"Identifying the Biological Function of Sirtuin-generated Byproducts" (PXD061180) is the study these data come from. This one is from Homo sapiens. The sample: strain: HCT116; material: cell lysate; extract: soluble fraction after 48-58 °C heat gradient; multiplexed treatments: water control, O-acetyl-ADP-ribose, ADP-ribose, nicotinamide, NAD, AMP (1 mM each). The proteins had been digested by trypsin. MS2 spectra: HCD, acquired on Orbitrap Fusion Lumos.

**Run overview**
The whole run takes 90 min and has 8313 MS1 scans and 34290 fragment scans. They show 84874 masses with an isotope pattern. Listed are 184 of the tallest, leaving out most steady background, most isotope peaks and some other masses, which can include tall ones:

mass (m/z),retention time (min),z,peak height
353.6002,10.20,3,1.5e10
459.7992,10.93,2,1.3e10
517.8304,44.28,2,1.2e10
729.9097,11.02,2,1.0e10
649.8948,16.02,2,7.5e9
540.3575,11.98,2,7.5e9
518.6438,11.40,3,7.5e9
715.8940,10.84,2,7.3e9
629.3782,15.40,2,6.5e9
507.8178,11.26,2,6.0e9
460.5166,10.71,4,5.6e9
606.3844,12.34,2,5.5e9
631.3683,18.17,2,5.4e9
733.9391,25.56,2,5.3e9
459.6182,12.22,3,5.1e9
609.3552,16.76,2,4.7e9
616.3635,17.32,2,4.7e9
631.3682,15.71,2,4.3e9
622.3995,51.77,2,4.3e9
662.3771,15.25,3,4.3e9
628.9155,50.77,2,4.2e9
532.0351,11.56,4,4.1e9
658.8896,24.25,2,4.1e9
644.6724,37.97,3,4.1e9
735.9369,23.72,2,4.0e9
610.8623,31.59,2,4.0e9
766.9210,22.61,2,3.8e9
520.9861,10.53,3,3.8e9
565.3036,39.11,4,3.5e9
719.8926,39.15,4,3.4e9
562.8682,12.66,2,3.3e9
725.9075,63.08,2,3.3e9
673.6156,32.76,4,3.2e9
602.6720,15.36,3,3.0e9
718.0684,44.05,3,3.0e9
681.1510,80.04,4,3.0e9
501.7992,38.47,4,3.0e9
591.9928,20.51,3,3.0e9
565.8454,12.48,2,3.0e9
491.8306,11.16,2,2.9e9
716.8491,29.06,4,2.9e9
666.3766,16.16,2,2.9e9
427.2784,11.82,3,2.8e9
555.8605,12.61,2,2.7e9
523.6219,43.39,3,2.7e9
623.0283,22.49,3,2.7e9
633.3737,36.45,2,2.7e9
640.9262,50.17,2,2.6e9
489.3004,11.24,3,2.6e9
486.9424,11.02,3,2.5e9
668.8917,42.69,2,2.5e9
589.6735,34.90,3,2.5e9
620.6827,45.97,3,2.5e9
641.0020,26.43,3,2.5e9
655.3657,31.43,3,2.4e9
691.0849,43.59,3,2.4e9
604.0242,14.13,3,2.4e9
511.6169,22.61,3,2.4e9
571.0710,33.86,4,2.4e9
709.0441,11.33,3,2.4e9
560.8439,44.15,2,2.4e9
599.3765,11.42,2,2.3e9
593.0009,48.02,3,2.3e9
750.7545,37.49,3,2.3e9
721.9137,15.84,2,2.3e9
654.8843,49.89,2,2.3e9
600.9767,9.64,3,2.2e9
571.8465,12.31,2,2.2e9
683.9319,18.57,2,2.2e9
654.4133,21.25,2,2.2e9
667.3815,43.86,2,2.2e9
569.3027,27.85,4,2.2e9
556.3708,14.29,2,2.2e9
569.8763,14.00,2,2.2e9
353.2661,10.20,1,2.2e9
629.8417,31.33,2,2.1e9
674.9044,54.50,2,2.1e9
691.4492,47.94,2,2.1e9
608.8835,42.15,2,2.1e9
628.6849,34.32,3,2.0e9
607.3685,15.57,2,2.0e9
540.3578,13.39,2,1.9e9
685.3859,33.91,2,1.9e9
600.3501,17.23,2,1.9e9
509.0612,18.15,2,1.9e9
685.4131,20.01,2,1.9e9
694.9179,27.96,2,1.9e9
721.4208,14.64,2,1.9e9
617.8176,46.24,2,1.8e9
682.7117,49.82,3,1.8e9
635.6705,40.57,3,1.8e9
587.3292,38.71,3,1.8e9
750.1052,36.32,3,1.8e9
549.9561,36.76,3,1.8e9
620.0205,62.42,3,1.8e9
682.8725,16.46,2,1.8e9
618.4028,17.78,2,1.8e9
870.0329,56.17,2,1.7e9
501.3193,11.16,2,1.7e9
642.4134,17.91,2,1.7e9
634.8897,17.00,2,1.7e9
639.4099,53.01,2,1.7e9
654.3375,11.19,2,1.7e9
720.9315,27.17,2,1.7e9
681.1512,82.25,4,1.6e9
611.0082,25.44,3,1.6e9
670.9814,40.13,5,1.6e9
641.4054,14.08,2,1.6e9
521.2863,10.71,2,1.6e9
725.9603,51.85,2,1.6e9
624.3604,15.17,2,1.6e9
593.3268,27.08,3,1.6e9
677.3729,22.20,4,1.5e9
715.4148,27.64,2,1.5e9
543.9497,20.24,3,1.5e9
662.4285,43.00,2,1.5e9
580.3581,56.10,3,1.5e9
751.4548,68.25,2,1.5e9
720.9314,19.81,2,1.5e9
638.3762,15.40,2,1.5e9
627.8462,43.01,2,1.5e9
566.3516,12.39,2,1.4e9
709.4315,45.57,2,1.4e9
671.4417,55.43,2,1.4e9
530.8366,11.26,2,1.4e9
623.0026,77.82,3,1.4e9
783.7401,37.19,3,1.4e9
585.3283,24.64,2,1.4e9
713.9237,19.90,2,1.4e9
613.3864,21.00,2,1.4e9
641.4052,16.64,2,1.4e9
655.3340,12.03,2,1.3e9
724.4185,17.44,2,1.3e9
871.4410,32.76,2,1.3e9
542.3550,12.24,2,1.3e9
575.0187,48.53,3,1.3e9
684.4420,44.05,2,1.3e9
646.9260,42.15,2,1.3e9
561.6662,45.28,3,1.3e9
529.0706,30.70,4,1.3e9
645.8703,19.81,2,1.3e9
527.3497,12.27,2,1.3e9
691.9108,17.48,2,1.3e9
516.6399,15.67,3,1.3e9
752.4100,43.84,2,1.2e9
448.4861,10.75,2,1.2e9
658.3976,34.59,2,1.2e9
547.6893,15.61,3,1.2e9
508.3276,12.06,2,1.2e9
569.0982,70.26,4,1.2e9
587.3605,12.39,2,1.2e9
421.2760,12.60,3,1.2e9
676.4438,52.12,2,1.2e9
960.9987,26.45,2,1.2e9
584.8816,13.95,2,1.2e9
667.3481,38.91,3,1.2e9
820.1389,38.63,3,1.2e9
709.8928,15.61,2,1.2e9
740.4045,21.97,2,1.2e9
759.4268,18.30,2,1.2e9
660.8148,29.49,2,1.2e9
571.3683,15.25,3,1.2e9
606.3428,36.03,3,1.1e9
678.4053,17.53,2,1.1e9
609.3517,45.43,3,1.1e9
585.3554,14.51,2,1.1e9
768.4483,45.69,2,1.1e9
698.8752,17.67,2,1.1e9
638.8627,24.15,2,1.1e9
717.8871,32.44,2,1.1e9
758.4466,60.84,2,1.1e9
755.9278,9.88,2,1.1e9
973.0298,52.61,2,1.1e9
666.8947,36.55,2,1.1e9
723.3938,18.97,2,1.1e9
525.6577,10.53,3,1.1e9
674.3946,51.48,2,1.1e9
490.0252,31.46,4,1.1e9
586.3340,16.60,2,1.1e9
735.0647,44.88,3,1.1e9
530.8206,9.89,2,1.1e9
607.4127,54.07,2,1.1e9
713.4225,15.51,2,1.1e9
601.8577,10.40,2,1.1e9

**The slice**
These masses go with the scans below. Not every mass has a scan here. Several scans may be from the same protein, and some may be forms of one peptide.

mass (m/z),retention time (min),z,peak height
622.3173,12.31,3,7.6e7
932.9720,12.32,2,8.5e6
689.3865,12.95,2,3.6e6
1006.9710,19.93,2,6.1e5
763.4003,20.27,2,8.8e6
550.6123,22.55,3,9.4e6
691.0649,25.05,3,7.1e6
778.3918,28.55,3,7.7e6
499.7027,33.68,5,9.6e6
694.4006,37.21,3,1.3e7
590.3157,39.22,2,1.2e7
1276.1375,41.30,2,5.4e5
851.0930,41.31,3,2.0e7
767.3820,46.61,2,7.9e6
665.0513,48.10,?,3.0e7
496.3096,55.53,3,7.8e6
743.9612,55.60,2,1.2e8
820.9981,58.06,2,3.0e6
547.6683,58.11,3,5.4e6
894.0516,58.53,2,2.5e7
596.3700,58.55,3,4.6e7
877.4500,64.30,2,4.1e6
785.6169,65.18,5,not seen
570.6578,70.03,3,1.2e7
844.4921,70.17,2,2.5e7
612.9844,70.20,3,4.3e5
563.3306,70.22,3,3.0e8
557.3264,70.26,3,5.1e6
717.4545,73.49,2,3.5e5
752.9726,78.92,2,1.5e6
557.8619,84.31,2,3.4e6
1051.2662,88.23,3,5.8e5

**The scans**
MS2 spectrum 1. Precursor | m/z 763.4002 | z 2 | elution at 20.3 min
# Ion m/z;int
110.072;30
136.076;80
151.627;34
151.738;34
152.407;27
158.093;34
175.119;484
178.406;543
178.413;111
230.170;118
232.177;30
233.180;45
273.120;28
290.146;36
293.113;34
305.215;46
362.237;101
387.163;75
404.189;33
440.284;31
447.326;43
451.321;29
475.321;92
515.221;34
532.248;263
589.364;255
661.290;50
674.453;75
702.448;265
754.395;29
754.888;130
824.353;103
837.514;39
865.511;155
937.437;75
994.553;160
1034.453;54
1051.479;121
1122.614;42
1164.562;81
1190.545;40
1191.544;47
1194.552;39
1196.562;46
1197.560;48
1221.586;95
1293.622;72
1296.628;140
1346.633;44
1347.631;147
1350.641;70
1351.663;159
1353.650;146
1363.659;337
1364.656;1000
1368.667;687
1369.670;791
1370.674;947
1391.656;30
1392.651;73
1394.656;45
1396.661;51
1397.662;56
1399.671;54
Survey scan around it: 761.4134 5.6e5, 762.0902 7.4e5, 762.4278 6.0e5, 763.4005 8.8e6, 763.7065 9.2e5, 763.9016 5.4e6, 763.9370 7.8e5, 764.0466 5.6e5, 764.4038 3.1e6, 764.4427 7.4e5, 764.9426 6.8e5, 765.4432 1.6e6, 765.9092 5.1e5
Proposed peptide: (tmtpro)-GLNIYEQNDR
Est. probability: 0.99
Protein: Moesin (MSN, P26038)
Identified fragments:
y1 175.12
y2 290.15
y3 404.19
y4 532.25
y5 661.29
y6 824.35
y7 937.44
y8 1051.48
y9 1164.56
b1 362.24
b2 475.32
b3 589.36
b4 702.45
b5 865.51
b6 994.55
b7 1122.61
y1-NH3 158.09
y2-NH3 273.12
y3-NH3 387.16
y4-NH3 515.22
y8-NH3 1034.45
a2 447.33
a4 674.45
a5 837.51
precursor-H2O(2+) 754.40
precursor-NH3(2+) 754.89
imm Y 136.08
tag ion 305.22

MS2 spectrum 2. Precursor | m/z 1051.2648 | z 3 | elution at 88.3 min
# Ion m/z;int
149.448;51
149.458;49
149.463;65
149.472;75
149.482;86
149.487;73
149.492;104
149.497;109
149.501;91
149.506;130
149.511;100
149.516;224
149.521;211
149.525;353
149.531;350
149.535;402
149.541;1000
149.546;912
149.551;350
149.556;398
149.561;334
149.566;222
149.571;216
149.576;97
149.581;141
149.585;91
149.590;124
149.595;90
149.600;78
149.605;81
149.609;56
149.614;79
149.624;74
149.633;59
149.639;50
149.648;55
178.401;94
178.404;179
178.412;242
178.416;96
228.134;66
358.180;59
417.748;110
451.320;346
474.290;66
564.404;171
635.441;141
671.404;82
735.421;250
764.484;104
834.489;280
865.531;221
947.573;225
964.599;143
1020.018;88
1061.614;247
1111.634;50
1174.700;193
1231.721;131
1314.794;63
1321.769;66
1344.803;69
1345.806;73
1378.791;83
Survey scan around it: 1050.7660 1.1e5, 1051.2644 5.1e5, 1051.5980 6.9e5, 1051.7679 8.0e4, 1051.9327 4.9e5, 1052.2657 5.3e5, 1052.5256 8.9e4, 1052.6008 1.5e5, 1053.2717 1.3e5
Proposed peptide: (tmtpro)-TITDVINIGIGGSDLGPLM(ox)VTEALK(tmtpro)
Est. probability: 0.99
Protein: Glucose-6-phosphate isomerase (GPI, P06744)
Identified fragments:
y1 451.32
y2 564.40
y3 635.44
y4 764.48
y5 865.53
y6 964.60
y7 1111.63
y9 1321.77
y10 1378.79
b4 735.42
b5 834.49
b6 947.57
b7 1061.61
b8 1174.70
b9 1231.72
b10 1344.80
y6-NH3(2+) 474.29
y10-CH4SO 1314.79
internal GIG 228.13
internal PLM(ox) 358.18
b10 iso1 1345.81

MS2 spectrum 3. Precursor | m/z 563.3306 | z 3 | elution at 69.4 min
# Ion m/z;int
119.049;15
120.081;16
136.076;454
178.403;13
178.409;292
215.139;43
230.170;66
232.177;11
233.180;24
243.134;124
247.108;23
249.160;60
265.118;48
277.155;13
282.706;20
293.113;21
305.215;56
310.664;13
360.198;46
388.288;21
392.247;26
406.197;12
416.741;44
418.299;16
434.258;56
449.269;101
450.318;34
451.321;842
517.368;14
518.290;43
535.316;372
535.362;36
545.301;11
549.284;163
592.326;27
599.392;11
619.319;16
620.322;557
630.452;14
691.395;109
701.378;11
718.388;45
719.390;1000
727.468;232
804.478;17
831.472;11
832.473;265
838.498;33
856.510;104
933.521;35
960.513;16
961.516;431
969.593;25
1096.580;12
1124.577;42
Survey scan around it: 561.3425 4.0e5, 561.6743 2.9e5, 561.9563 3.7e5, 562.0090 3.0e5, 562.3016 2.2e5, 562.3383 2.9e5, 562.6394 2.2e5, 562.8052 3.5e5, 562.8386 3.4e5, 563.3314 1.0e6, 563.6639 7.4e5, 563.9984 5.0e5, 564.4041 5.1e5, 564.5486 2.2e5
Proposed peptide: (tmtpro)-EDAVLEYLK(tmtpro)
Est. probability: 0.99
Protein: Moesin (MSN, P26038)
Identified fragments:
y1 451.32
y2(2+) 282.71
y3 727.47
y4 856.51
y5 969.59
b1 434.26
b2 549.28
b3 620.32
b4 719.39
b5 832.47
b6 961.52
b7 1124.58
y4-H2O 838.50
b4-H2O 701.38
a3 592.33
a4 691.40
a5 804.48
a6 933.52
a7 1096.58
internal LE-CO 215.14
internal LE 243.13
internal YL-CO 249.16
internal EY-CO 265.12
internal YL 277.16
internal EY 293.11
internal LEY 406.20
imm Y 136.08
tag ion 305.22

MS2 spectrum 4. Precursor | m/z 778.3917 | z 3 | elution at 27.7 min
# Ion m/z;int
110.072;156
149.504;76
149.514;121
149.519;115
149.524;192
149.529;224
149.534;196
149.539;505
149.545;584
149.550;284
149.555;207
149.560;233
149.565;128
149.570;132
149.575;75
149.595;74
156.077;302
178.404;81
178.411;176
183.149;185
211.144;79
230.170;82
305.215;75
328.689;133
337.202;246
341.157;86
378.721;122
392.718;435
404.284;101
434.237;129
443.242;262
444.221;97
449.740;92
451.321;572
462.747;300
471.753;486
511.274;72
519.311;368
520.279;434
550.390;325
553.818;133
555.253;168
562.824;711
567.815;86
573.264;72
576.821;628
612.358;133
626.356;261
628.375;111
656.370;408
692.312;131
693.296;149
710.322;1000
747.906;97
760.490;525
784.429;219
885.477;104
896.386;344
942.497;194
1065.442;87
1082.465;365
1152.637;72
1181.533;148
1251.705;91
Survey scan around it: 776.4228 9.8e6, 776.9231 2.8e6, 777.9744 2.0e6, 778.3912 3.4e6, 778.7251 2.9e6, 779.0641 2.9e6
Proposed peptide: (tmtpro)-VDHQTGPIVWGEPGTNGQH
Est. probability: 0.99
Protein: Glucose-6-phosphate isomerase (GPI, P06744)
Identified fragments:
y1 156.08
y3 341.16
y7 710.32
y9 896.39
y10 1082.47
y11 1181.53
b1 404.28
b2 519.31
b3 656.37
b3(2+) 328.69
b4 784.43
b4(2+) 392.72
b5 885.48
b5(2+) 443.24
b6 942.50
b6(2+) 471.75
b7(2+) 520.28
b8 1152.64
b8(2+) 576.82
b9 1251.71
b9(2+) 626.36
b11(2+) 747.91
y7-H2O 692.31
y7-NH3 693.30
y10-NH3 1065.44
b5-H2O(2+) 434.24
b6-H2O(2+) 462.75
b7-H2O(2+) 511.27
b8-H2O(2+) 567.82
a3 628.38
internal PI-CO 183.15
internal PI 211.14
internal PGTNGQ 555.25
imm H 110.07
tag ion 305.22

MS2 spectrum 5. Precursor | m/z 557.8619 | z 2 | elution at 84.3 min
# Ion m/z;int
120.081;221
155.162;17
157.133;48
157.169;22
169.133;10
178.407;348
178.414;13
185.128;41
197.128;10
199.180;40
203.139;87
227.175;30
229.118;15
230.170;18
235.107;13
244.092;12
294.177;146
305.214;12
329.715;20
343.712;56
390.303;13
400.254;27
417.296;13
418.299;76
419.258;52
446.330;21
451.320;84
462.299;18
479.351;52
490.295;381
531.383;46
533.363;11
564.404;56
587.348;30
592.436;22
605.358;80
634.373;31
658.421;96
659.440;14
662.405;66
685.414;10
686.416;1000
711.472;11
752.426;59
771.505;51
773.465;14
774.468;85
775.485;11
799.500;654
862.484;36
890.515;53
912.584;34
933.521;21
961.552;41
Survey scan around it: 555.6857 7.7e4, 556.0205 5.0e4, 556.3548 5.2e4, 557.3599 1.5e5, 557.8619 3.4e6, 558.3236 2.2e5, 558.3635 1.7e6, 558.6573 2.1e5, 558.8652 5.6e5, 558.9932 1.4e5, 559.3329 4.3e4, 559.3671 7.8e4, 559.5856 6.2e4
Proposed peptide: (tmtpro)-NAPVLLAL
Est. probability: 0.99
Protein: Glucose-6-phosphate isomerase (GPI, P06744)
Identified fragments:
y2 203.14
b1 419.26
b2 490.30
b3 587.35
b4 686.42
b5 799.50
b6 912.58
y2-H2O 185.13
a2 462.30
a4 658.42
a5 771.51
internal PV-CO 169.13
internal PV 197.13
internal LL-CO 199.18
internal LL 227.18
tag ion 305.21

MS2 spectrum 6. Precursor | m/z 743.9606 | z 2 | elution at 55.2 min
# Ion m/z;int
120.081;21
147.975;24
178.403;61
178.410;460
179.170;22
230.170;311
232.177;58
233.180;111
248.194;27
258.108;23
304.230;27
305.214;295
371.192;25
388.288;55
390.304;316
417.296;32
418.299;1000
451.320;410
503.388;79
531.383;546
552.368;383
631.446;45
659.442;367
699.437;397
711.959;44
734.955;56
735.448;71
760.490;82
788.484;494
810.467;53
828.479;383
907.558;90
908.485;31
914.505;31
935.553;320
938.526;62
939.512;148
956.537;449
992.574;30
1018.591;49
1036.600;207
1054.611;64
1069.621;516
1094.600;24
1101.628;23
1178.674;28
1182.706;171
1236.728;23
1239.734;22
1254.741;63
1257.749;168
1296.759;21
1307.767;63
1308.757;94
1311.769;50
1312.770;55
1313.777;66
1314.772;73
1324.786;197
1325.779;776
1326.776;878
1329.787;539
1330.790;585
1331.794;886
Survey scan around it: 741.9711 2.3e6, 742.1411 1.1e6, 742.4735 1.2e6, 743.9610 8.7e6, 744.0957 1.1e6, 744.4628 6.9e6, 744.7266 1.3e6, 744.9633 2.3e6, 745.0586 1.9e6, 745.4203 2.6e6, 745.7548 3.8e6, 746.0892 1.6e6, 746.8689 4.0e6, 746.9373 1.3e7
Proposed peptide: (tmtpro)-LIQEFTK(tmtpro)
Est. probability: 0.99
Protein: Nucleotidyltransferase MB21D2 (MB21D2, Q8IYB1)
Identified fragments:
y1 451.32
y2 552.37
y3 699.44
y4 828.48
y5 956.54
y6 1069.62
b1 418.30
b2 531.38
b3 659.44
b4 788.48
b5 935.55
b6 1036.60
y4-H2O 810.47
y5-H2O 938.53
y5-NH3 939.51
b6-H2O 1018.59
a1 390.30
a2 503.39
a3 631.45
a4 760.49
a5 907.56
precursor-H2O(2+) 734.96
precursor-NH3(2+) 735.45
internal QE 258.11
internal IQE 371.19
imm F 120.08
tag ion 305.21

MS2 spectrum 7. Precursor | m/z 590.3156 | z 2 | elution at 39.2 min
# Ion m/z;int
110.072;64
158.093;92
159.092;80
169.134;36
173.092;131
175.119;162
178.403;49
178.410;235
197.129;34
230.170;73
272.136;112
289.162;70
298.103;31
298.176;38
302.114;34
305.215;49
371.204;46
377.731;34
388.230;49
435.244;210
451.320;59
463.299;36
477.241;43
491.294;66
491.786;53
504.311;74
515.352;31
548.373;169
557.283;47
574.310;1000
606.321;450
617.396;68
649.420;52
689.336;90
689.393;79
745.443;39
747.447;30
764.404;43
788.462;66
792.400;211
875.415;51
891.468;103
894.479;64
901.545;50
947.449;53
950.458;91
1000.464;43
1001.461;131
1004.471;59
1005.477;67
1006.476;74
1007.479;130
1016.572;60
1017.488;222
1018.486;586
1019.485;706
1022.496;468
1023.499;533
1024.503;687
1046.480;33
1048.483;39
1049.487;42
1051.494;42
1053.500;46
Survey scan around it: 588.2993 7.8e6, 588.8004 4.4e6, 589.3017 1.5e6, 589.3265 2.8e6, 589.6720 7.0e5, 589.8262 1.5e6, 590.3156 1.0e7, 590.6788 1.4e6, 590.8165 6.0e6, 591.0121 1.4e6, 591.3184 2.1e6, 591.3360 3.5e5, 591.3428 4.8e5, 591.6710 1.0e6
Proposed peptide: (tmtpro)-WDWVGGR
Est. probability: 0.98
Protein: Glucose-6-phosphate isomerase (GPI, P06744)
Identified fragments:
y1 175.12
y3 289.16
y4 388.23
y5 574.31
y6 689.34
b1 491.29
b2 606.32
b3 792.40
b4 891.47
y1-NH3 158.09
y3-NH3 272.14
y4-NH3 371.20
y5-NH3 557.28
a1 463.30
a3 764.40
imm W 159.09
tag ion 305.22

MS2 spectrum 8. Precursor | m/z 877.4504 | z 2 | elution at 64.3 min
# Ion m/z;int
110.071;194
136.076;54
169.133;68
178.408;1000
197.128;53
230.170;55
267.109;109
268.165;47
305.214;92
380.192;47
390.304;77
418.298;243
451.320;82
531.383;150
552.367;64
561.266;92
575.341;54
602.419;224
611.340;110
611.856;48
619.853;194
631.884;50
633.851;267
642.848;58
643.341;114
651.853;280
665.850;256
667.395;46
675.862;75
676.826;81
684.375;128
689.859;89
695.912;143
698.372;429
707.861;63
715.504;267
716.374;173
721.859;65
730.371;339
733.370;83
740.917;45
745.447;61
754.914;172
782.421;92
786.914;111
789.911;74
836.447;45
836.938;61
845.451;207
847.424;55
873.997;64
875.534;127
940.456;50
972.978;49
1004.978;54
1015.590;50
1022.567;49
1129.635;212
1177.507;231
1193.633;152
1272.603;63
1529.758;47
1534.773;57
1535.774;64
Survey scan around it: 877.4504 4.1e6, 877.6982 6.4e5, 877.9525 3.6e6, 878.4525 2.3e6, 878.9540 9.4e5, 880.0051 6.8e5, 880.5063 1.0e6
Proposed peptide: (tmtpro)-ILALC(cam)M(ox)GNHELY
Est. probability: 0.99
Protein: Moesin (MSN, P26038) (or a close relative)
Identified fragments:
y4 561.27
b1 418.30
b2 531.38
b3 602.42
b4 715.50
b5 875.53
b6 1022.57
b8 1193.63
b9(2+) 665.85
b10(2+) 730.37
b11(2+) 786.91
y11-CH4SO 1272.60
b7-CH4SO 1015.59
b8-CH4SO 1129.64
b10-NH3(2+) 721.86
a1 390.30
precursor-CH4SO(2+) 845.45
internal HEL 380.19
imm H 110.07
imm Y 136.08
tag ion 305.21

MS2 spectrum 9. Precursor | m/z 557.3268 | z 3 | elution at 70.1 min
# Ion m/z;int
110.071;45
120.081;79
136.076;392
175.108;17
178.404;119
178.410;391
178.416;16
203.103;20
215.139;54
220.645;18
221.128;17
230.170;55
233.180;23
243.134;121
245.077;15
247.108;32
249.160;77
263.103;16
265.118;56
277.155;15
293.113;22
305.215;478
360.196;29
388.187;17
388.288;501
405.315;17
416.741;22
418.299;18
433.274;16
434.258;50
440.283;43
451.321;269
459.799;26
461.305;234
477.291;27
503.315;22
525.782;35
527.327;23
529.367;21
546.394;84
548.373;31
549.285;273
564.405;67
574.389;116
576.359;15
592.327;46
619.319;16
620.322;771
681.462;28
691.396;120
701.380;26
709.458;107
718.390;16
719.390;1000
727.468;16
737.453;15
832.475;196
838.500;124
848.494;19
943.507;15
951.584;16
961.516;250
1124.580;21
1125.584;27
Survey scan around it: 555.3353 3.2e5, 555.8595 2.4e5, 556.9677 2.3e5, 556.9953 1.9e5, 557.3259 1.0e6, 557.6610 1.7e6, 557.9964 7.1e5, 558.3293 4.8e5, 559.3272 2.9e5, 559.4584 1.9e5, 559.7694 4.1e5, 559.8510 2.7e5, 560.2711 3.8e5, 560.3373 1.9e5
Proposed peptide: none found

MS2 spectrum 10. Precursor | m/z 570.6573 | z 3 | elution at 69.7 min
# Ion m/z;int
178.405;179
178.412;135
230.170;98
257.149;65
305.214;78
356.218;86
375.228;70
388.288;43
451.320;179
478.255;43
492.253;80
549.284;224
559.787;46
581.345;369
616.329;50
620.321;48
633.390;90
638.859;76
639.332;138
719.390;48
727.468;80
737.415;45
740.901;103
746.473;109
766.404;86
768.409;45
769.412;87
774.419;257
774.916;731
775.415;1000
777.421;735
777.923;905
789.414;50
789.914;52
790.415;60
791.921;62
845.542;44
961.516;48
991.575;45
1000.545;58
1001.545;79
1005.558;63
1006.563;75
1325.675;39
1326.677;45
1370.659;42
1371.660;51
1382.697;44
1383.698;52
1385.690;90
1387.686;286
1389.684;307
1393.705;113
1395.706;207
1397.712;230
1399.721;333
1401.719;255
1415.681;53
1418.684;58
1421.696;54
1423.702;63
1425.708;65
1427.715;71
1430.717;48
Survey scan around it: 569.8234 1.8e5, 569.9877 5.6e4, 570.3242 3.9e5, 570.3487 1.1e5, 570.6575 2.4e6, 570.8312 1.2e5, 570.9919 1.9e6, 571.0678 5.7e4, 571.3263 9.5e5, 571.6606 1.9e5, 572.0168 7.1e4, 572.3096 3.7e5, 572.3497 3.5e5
Proposed peptide: (tmtpro)-EDAVLEYLK(tmtpro) plus a sodium ion in place of a proton (+21.982 Da), site not determined
Est. probability: 0.40
Protein: Moesin (MSN, P26038), if the peptide is right
Identified fragments:
y1 451.32
y3 727.47
y5 991.58
y7(2+) 581.35
y8(2+) 638.86
b2 549.28
b3 620.32
b4 719.39
tag ion 305.21

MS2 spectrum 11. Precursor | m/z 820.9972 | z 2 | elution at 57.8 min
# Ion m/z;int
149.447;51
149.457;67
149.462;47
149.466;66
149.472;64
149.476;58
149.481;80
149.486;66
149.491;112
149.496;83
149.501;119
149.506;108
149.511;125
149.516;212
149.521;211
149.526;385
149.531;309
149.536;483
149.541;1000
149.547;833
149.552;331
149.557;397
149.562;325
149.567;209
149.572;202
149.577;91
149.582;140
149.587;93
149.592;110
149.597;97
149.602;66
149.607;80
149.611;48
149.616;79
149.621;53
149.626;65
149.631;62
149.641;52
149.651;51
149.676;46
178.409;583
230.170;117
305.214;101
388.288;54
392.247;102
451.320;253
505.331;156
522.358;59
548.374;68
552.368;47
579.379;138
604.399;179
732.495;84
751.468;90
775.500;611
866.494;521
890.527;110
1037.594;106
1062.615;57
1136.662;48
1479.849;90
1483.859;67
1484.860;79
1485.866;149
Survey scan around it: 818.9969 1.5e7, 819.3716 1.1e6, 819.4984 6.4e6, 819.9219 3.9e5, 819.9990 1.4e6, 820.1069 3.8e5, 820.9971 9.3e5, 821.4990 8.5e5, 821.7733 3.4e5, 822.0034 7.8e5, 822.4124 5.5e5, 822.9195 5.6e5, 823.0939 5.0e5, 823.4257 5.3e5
Proposed peptide: (tmtpro)-SLVFDPVQK(tmtpro)
Est. probability: 0.99
Protein: Metastasis-associated protein MTA2 (MTA2, O94776)
Identified fragments:
y1 451.32
y2 579.38
y4 775.50
y5 890.53
y6 1037.59
y7 1136.66
b1 392.25
b2 505.33
b3 604.40
b4 751.47
b5 866.49
b7 1062.62
tag ion 305.21

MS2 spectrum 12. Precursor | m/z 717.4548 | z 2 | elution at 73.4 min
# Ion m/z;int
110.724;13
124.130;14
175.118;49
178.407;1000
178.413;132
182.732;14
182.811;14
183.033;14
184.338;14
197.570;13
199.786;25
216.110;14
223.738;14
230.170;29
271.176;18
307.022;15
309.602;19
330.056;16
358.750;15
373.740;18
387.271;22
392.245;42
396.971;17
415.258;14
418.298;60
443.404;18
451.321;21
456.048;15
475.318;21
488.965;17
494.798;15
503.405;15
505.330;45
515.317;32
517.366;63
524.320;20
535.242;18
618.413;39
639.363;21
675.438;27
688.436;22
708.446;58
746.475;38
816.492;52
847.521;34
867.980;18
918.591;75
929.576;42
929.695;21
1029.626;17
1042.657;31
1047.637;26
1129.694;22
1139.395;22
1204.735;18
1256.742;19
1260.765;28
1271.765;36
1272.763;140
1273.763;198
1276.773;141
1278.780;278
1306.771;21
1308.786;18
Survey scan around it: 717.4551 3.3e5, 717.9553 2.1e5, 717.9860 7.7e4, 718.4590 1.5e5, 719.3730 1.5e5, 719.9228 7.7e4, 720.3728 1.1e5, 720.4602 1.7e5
Proposed peptide: (tmtpro)-SLLGATVTVLR
Est. probability: 0.99
Protein: Integrator complex assembly factor BRAT1 (BRAT1, Q6PJG6)
Identified fragments:
y1 175.12
y3 387.27
y6 688.44
y8 816.49
y9 929.58
y10 1042.66
b1 392.25
b2 505.33
b3 618.41
b4 675.44
b5 746.48
b6 847.52
b8 1047.64
y2-NH3 271.18
b8-H2O 1029.63
precursor-H2O(2+) 708.45

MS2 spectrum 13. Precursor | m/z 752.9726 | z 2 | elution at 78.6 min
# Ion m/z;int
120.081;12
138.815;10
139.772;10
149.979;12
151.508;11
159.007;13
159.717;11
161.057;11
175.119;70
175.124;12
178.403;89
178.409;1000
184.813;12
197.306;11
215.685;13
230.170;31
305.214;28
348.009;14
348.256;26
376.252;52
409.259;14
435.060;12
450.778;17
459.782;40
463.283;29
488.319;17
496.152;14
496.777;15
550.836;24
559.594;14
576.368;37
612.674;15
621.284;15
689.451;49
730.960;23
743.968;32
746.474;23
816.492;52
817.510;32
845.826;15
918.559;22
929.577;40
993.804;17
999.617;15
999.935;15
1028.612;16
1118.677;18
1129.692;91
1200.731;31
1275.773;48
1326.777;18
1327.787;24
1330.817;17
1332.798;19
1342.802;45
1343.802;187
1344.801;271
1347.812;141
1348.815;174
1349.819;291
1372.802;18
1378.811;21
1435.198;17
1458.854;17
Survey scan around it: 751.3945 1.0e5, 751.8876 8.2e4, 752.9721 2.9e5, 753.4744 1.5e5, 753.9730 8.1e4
Compared with scan 12, the neutral mass is about 71.04 Da heavier. Recurring here: that scan's y1, y8 and y9. Moved by the same mass: that scan's b1 to 463.28 (b2 here), b2 to 576.37 (b3 here), b3 to 689.45 (b4 here), b4 to 746.47 (b5 here), b5 to 817.51 (b6 here).
Proposed peptide: (tmtpro)-ASLLGATVTVLR
Est. probability: 0.99
Protein: Integrator complex assembly factor BRAT1 (BRAT1, Q6PJG6)
Identified fragments:
y1 175.12
y4 488.32
y8 816.49
y9 929.58
y11 1129.69
b1 376.25
b2 463.28
b3 576.37
b4 689.45
b5 746.47
b6 817.51
b7 918.56
b9 1118.68
b11 1330.82
b8-H2O 999.62
a1 348.26
precursor-H2O(2+) 743.97
tag ion 305.21

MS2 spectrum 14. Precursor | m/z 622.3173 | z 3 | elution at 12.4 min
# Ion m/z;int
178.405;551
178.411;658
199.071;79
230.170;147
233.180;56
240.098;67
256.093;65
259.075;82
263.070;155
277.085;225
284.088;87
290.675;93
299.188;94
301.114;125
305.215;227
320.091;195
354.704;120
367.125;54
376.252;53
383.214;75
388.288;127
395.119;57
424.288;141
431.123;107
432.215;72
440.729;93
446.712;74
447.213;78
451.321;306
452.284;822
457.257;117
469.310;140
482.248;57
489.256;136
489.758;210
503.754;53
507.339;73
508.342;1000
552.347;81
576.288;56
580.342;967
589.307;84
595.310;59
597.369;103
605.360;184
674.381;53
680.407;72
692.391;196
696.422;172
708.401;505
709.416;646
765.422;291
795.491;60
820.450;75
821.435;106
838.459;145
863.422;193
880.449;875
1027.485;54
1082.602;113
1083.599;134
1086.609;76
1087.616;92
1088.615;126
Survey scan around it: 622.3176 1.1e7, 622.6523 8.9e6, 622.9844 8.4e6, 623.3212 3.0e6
Proposed peptide: (tmtpro)-FQQGDM(ox)ESNGK(tmtpro)
Est. probability: 0.99
Protein: Glucose-6-phosphate isomerase (GPI, P06744)
Identified fragments:
y1 451.32
y2 508.34
y4 709.42
y5 838.46
b1 452.28
b2 580.34
b3 708.40
b4 765.42
b5 880.45
b6 1027.49
y3-NH3 605.36
y4-NH3 692.39
y5-H2O 820.45
y5-NH3 821.44
b5-NH3 863.42
a1 424.29
a2 552.35
a3 680.41
internal M(ox)E-H2O 259.08
internal DM(ox) 263.07
internal M(ox)E 277.09
internal QGD 301.11
internal GDM(ox) 320.09
tag ion 305.22

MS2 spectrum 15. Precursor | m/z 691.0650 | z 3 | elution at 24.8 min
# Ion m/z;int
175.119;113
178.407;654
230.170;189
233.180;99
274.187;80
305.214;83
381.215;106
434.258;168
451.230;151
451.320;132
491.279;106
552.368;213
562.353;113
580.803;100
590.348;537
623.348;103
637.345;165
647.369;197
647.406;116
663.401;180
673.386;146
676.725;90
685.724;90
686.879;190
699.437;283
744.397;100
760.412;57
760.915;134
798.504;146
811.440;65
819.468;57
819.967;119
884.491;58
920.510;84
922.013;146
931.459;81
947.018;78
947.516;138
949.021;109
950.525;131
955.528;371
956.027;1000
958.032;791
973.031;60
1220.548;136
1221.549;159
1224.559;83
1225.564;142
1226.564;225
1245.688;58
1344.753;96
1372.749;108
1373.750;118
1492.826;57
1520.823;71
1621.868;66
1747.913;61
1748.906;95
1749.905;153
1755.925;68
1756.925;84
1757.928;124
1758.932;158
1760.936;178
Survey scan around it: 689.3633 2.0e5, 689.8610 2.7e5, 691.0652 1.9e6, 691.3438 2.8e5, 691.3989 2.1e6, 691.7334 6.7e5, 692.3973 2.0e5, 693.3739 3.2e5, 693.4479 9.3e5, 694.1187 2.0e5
Proposed peptide: (tmtpro)-EGNRPTNSIVFTK(tmtpro)
Est. probability: 0.99
Protein: Glucose-6-phosphate isomerase (GPI, P06744)
Identified fragments:
y1 451.32
y2 552.37
y3 699.44
y4 798.50
y12(2+) 819.47
b1 434.26
b2 491.28
b4(2+) 381.22
b8(2+) 580.80
b9(2+) 637.35
b10 1372.75
b10(2+) 686.88
b11(2+) 760.41
y9-NH3(2+) 647.37
b4-NH3 744.40
a10 1344.75
tag ion 305.21
b10 iso1 1373.75

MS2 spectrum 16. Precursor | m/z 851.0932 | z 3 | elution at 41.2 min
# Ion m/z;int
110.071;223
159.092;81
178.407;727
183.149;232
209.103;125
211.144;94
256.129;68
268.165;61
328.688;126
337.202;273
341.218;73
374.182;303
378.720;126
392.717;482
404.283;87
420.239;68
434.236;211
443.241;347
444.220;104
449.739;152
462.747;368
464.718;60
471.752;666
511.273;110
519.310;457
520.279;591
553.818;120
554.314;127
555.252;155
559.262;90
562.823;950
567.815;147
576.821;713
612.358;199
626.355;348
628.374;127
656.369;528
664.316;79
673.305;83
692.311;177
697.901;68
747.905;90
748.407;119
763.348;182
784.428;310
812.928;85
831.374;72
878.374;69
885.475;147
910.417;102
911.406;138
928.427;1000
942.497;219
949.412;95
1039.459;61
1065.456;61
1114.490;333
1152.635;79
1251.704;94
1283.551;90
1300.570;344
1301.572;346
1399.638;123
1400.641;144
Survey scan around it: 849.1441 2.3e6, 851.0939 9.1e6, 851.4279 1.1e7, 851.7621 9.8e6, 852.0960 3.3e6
Against scan 4, this peptide measures about 218.10 Da heavier. Recurring here: scan 4's b6, b6(2+), b7(2+), b8, b8(2+), b9, b9(2+) and b11(2+). Shifted by that mass: scan 4's y1 to 374.18 (y3 here), y3 to 559.26 (y5 here), y7 to 928.43 (y9 here), y9 to 1114.49 (y11 here), y10 to 1300.57 (y12 here).
Proposed peptide: (tmtpro)-VDHQTGPIVWGEPGTNGQHAF
Est. probability: 0.99
Protein: Glucose-6-phosphate isomerase (GPI, P06744)
Identified fragments:
y3 374.18
y5 559.26
y6 673.31
y8 831.37
y9 928.43
y9(2+) 464.72
y11 1114.49
y12 1300.57
y13 1399.64
b1 404.28
b2 519.31
b3 656.37
b3(2+) 328.69
b4 784.43
b4(2+) 392.72
b5 885.48
b5(2+) 443.24
b6 942.50
b6(2+) 471.75
b7(2+) 520.28
b8 1152.64
b8(2+) 576.82
b9 1251.70
b9(2+) 626.36
b11(2+) 747.91
y9-H2O 910.42
y9-NH3 911.41
y10-H2O 1039.46
y12-NH3 1283.55
b5-H2O(2+) 434.24
b6-H2O(2+) 462.75
b7-H2O(2+) 511.27
b8-H2O(2+) 567.82
a3 628.37
internal PI-CO 183.15
internal HA 209.10
internal PI 211.14
internal TGP 256.13
internal GPI 268.17
internal PGTNGQ 555.25
imm H 110.07
imm W 159.09
b11(2+) iso1 748.41
y12 iso1 1301.57
y13 iso1 1400.64

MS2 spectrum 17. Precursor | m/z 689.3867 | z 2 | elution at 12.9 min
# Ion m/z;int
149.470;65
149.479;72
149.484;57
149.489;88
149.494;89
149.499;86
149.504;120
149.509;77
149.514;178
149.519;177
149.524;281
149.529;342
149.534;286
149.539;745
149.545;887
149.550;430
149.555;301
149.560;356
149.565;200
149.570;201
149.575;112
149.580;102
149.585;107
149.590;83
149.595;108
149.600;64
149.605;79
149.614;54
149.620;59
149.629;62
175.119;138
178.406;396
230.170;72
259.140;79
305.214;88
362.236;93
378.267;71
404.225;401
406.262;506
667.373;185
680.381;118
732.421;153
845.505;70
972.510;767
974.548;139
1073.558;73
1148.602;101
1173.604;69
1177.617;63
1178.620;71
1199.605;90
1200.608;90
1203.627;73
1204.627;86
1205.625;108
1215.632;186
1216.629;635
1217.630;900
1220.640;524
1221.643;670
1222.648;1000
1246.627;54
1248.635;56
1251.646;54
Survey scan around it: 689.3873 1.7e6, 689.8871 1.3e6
Proposed peptide: (tmtpro)-TPTQLEGATR
Est. probability: 0.99
Protein: Metastasis-associated protein MTA2 (MTA2, O94776)
Identified fragments:
y1 175.12
y4 404.23
y9 972.51
b1 406.26
b4 732.42
b5 845.51
b6 974.55
y2-NH3 259.14
a1 378.27
precursor-H2O(2+) 680.38
tag ion 305.21

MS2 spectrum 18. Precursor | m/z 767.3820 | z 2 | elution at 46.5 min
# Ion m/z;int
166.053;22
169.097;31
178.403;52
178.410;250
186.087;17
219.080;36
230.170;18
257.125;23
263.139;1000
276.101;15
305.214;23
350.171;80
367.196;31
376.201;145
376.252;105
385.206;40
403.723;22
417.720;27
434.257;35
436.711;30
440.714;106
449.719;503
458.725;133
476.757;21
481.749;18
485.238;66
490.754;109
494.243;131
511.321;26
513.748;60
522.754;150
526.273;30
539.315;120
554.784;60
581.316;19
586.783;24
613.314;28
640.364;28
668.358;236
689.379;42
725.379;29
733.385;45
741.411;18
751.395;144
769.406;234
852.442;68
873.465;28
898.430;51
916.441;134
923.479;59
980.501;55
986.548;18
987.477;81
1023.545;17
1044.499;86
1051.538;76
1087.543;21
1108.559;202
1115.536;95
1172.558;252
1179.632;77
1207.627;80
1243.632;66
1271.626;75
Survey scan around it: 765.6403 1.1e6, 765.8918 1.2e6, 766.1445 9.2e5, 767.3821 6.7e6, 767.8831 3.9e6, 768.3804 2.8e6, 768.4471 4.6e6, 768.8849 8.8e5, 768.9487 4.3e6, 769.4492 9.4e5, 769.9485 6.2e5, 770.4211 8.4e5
Proposed peptide: (tmtpro)-AYETM(ox)AGAGVPF
Est. probability: 0.99
Protein: Metastasis-associated protein MTA2 (MTA2, O94776)
Identified fragments:
y2 263.14
b1 376.25
b2 539.32
b3 668.36
b4 769.41
b5 916.44
b6 987.48
b7 1044.50
b8 1115.54
b9 1172.56
b10 1271.63
b4-H2O 751.40
b5-CH4SO 852.44
b5-H2O 898.43
b6-CH4SO 923.48
b7-CH4SO 980.50
b8-CH4SO 1051.54
b9-CH4SO 1108.56
b10-CH4SO 1207.63
a2 511.32
a3 640.36
a4 741.41
a8 1087.54
a10 1243.63
internal GAG 186.09
internal M(ox)A 219.08
internal AGAG 257.13
internal M(ox)AG 276.10
tag ion 305.21

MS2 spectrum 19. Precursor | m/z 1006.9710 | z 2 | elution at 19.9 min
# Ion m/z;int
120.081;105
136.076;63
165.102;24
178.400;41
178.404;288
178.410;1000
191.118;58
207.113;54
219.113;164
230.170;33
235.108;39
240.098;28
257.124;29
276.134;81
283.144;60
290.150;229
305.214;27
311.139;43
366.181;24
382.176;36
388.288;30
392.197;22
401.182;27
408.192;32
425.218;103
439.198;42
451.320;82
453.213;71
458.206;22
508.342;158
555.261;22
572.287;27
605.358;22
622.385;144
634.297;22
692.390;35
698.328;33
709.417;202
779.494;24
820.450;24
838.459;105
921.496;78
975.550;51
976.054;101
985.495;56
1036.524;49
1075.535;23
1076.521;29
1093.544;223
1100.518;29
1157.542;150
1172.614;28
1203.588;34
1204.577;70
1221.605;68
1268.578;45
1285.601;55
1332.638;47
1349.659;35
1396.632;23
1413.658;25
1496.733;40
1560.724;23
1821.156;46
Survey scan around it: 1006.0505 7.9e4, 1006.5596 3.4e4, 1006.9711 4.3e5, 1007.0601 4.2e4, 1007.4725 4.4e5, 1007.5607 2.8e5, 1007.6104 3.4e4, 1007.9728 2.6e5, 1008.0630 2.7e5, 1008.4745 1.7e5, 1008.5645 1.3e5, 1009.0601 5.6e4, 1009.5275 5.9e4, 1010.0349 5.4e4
Against scan 14, this peptide measures about 148.00 Da heavier. Recurring here: that scan's y1, y2, y4 and y5.
Proposed peptide: FAAYFQQGDM(ox)ESNGK(tmtpro)
Est. probability: 0.99
Protein: Glucose-6-phosphate isomerase (GPI, P06744)
Identified fragments:
y1 451.32
y2 508.34
y3 622.39
y4 709.42
y5 838.46
y6 985.50
y7 1100.52
y8 1157.54
y9 1285.60
y10 1413.66
y11 1560.72
b2 219.11
b3 290.15
b4 453.21
y3-NH3 605.36
y4-NH3 692.39
y5-H2O 820.45
y6-CH4SO 921.50
y7-CH4SO 1036.52
y8-CH4SO 1093.54
y9-CH4SO 1221.61
y9-NH3 1268.58
y9-H2O(2+) 634.30
y10-CH4SO 1349.66
y10-NH3 1396.63
y10-H2O(2+) 698.33
y11-CH4SO 1496.73
a2 191.12
a4 425.22
internal AYF 382.18
internal YFQ 439.20
imm F 120.08
imm Y 136.08
tag ion 305.21

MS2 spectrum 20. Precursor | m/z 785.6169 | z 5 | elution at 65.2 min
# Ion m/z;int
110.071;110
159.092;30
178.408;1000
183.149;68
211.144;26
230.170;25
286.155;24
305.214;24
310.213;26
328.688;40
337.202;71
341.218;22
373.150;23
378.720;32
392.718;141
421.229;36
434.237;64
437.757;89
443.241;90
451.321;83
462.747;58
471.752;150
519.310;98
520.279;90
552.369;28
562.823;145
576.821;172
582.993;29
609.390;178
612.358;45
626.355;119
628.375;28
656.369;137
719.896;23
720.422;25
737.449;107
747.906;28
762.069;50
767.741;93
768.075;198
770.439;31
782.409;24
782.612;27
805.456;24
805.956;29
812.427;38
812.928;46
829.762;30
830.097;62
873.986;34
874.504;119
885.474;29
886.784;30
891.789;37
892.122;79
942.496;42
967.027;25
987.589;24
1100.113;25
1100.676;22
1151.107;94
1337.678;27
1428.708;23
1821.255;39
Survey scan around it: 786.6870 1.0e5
Relative to scan 16, this peptide measures about 1372.79 Da heavier. Shared peaks include scan 16's b5, b5(2+), b6, b6(2+), b7(2+), b8(2+), b9(2+) and b11(2+). Moved by the same mass, divided by the ion's charge: scan 16's y9(2+) to 1151.11 (y18(2+) here).
Proposed peptide: (tmtpro)-VDHQTGPIVWGEPGTNGQHAFYQLIHQGTK(tmtpro)
Est. probability: 0.99
Protein: Glucose-6-phosphate isomerase (GPI, P06744)
Identified fragments:
y1 451.32
y2 552.37
y3 609.39
y4 737.45
y5 874.50
y5(2+) 437.76
y6 987.59
y7 1100.68
y11(2+) 805.46
y12(2+) 873.99
y12(3+) 582.99
y18(2+) 1151.11
y18(3+) 767.74
y20(3+) 829.76
y21(3+) 891.79
b2 519.31
b3 656.37
b3(2+) 328.69
b4(2+) 392.72
b5 885.47
b5(2+) 443.24
b6 942.50
b6(2+) 471.75
b7(2+) 520.28
b8(2+) 576.82
b9(2+) 626.36
b11(2+) 747.91
b12(2+) 812.43
y4-NH3 720.42
b5-H2O(2+) 434.24
b6-H2O(2+) 462.75
a3 628.38
internal PI-CO 183.15
internal PI 211.14
internal VW 286.16
internal PIV 310.21
internal WGE 373.15
imm H 110.07
imm W 159.09
tag ion 305.21
y18(3+) iso1 768.08
y11(2+) iso1 805.96
b12(2+) iso1 812.93
y20(3+) iso1 830.10
y21(3+) iso1 892.12

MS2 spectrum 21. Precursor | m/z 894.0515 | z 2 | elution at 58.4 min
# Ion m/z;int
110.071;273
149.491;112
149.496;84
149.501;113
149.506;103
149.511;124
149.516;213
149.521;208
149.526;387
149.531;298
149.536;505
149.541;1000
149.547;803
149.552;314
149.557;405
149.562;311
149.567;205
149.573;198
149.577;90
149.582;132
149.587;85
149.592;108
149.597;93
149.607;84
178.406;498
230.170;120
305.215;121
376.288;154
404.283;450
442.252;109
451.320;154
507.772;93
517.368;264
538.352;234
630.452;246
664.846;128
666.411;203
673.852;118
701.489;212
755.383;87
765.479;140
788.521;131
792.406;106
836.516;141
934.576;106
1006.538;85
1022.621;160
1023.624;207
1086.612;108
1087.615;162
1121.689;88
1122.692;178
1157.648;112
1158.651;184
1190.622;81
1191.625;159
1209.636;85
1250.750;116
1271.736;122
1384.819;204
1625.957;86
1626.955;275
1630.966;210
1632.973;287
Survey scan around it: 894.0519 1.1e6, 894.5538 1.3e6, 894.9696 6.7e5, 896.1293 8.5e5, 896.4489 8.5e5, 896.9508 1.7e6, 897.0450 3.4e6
Proposed peptide: (tmtpro)-VLLASYAVQSK(tmtpro)
Est. probability: 0.99
Protein: Moesin (MSN, P26038)
Identified fragments:
y1 451.32
y2 538.35
y3 666.41
y4 765.48
y5 836.52
y7 1086.61
y8 1157.65
b1 404.28
b2 517.37
b3 630.45
b4 701.49
b5 788.52
b7 1022.62
b8 1121.69
a1 376.29
tag ion 305.22

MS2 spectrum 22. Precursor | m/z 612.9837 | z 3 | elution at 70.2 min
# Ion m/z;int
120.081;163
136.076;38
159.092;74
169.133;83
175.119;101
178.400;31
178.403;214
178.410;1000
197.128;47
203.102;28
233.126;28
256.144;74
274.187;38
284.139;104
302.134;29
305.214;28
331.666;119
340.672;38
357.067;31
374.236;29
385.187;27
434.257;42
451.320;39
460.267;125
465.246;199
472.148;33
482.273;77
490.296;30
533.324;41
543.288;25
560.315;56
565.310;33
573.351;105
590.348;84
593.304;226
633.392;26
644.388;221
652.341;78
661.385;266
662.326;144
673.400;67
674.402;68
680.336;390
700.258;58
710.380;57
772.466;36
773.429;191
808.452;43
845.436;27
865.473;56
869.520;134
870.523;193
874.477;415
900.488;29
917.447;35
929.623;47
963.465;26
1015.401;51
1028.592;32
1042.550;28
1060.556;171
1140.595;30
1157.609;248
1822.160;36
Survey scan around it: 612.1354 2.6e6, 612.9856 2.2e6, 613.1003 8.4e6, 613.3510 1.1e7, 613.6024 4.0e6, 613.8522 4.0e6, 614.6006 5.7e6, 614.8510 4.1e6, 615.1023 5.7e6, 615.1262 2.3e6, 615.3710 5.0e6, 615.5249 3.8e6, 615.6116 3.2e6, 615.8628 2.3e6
Proposed peptide: (tmtpro)-C(cam)QSPWTEALWVR
Est. probability: 0.99
Protein: Integrator complex assembly factor BRAT1 (BRAT1, Q6PJG6)
Identified fragments:
y1 175.12
y2 274.19
y3 460.27
y4 573.35
y5 644.39
y6 773.43
y7 874.48
y8 1060.56
y9 1157.61
b1 465.25
b2 593.30
b3 680.34
b5 963.47
y8-H2O 1042.55
b3-H2O 662.33
a2 565.31
a3 652.34
internal PW-CO 256.14
internal PW 284.14
internal TEA 302.13
internal PWT 385.19
imm W 159.09
tag ion 305.21

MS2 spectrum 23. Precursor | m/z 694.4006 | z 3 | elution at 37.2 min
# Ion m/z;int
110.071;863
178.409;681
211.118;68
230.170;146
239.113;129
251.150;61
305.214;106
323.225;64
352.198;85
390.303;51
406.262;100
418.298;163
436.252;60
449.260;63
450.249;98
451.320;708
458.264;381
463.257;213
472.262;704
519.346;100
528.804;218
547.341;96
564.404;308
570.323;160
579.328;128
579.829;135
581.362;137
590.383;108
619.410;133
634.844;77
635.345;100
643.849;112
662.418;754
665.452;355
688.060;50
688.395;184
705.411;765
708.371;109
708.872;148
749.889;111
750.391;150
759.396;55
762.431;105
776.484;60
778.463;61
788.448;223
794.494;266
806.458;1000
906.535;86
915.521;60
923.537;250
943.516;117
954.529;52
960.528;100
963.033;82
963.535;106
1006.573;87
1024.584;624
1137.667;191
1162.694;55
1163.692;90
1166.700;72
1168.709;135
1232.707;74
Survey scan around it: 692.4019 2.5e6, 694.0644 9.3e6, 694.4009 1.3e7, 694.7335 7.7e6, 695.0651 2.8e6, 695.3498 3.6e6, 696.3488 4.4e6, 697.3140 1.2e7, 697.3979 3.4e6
Proposed peptide: (tmtpro)-TLADTHLTEETLK(tmtpro) with an M+1 precursor
Est. probability: 0.99
Protein: Centrosome-associated protein ALMS1 (ALMS1, Q8TCU4)
Identified fragments:
y1 451.32
y2 564.40
y3 665.45
y4 794.49
y5 923.54
y6 1024.58
y7 1137.67
y9(2+) 688.40
b1 406.26
b2 519.35
b3 590.38
b4 705.41
b5 806.46
b6 943.52
b6(2+) 472.26
b7(2+) 528.80
b8(2+) 579.33
b9(2+) 643.85
b10(2+) 708.37
y4-H2O 776.48
y6-H2O 1006.57
b5-H2O 788.45
b6-H2O(2+) 463.26
b8-H2O(2+) 570.32
b9-H2O(2+) 634.84
b11-H2O(2+) 749.89
a5 778.46
a6 915.52
precursor-H2O(3+) 688.06
internal TH-CO 211.12
internal TH 239.11
internal HL 251.15
internal THL 352.20
imm H 110.07
tag ion 305.21
b8(2+) iso1 579.83
b9-H2O(2+) iso1 635.35
b10(2+) iso1 708.87
b11-H2O(2+) iso1 750.39

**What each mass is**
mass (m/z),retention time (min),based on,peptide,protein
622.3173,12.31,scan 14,(tmtpro)-FQQGDM(ox)ESNGK(tmtpro),GPI
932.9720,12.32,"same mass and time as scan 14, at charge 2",(tmtpro)-FQQGDM(ox)ESNGK(tmtpro),GPI
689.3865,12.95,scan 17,(tmtpro)-TPTQLEGATR,MTA2
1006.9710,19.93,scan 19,FAAYFQQGDM(ox)ESNGK(tmtpro),GPI
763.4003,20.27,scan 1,(tmtpro)-GLNIYEQNDR,MSN
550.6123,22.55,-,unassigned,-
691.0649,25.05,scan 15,(tmtpro)-EGNRPTNSIVFTK(tmtpro),GPI
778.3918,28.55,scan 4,(tmtpro)-VDHQTGPIVWGEPGTNGQH,GPI
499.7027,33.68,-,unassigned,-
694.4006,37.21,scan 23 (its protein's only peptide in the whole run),(tmtpro)-TLADTHLTEETLK(tmtpro) with an M+1 precursor,ALMS1 (rests on one peptide)
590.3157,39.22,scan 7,(tmtpro)-WDWVGGR,GPI
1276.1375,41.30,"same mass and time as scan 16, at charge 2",(tmtpro)-VDHQTGPIVWGEPGTNGQHAF,GPI
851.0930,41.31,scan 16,(tmtpro)-VDHQTGPIVWGEPGTNGQHAF,GPI
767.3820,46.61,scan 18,(tmtpro)-AYETM(ox)AGAGVPF,MTA2
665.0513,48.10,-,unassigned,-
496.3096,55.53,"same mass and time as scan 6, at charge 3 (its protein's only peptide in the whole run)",(tmtpro)-LIQEFTK(tmtpro),MB21D2 (rests on one peptide)
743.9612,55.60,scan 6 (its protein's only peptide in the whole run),(tmtpro)-LIQEFTK(tmtpro),MB21D2 (rests on one peptide)
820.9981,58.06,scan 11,(tmtpro)-SLVFDPVQK(tmtpro),MTA2
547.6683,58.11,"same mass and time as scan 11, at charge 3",(tmtpro)-SLVFDPVQK(tmtpro),MTA2
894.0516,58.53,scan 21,(tmtpro)-VLLASYAVQSK(tmtpro),MSN
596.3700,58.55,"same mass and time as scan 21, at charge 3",(tmtpro)-VLLASYAVQSK(tmtpro),MSN
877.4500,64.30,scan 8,(tmtpro)-ILALC(cam)M(ox)GNHELY,MSN (or a close relative)
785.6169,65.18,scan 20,(tmtpro)-VDHQTGPIVWGEPGTNGQHAFYQLIHQGTK(tmtpro),GPI
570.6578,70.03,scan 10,(tmtpro)-EDAVLEYLK(tmtpro) with a sodium ion in place of a proton (+21.982 Da); the site is not settled (only a guess),"MSN, if the peptide is right"
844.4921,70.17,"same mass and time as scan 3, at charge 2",(tmtpro)-EDAVLEYLK(tmtpro),MSN
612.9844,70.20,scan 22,(tmtpro)-C(cam)QSPWTEALWVR,BRAT1
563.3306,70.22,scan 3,(tmtpro)-EDAVLEYLK(tmtpro),MSN
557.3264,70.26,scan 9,unassigned,-
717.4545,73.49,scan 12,(tmtpro)-SLLGATVTVLR,BRAT1
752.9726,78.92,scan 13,(tmtpro)-ASLLGATVTVLR,BRAT1
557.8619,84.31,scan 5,(tmtpro)-NAPVLLAL,GPI
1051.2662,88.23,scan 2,(tmtpro)-TITDVINIGIGGSDLGPLM(ox)VTEALK(tmtpro),GPI

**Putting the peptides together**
- Scans 1, 3, 8 and 21: 4 peptides of Moesin (MSN, P26038). These scans cover residues 123-133, 185-193, 224-233 and 280-291 of its 577 residues. 1 of the peptides could also come from a close relative. Scan 10 may belong here too.
- Scans 2, 4, 5, 7, 14, 15, 16, 19 and 20: 9 peptides of Glucose-6-phosphate isomerase (GPI, P06744). These scans cover residues 148-172, 267-273, 315-322, 348-362, 371-400 and 469-481 of its 558 residues.
- Scans 11, 17 and 18: 3 peptides of Metastasis-associated protein MTA2 (MTA2, O94776). These scans cover residues 130-138, 406-415 and 561-572 of its 668 residues.
- Scans 12, 13 and 22: 3 peptides of Integrator complex assembly factor BRAT1 (BRAT1, Q6PJG6). These scans cover residues 228-239 and 388-399 of its 821 residues.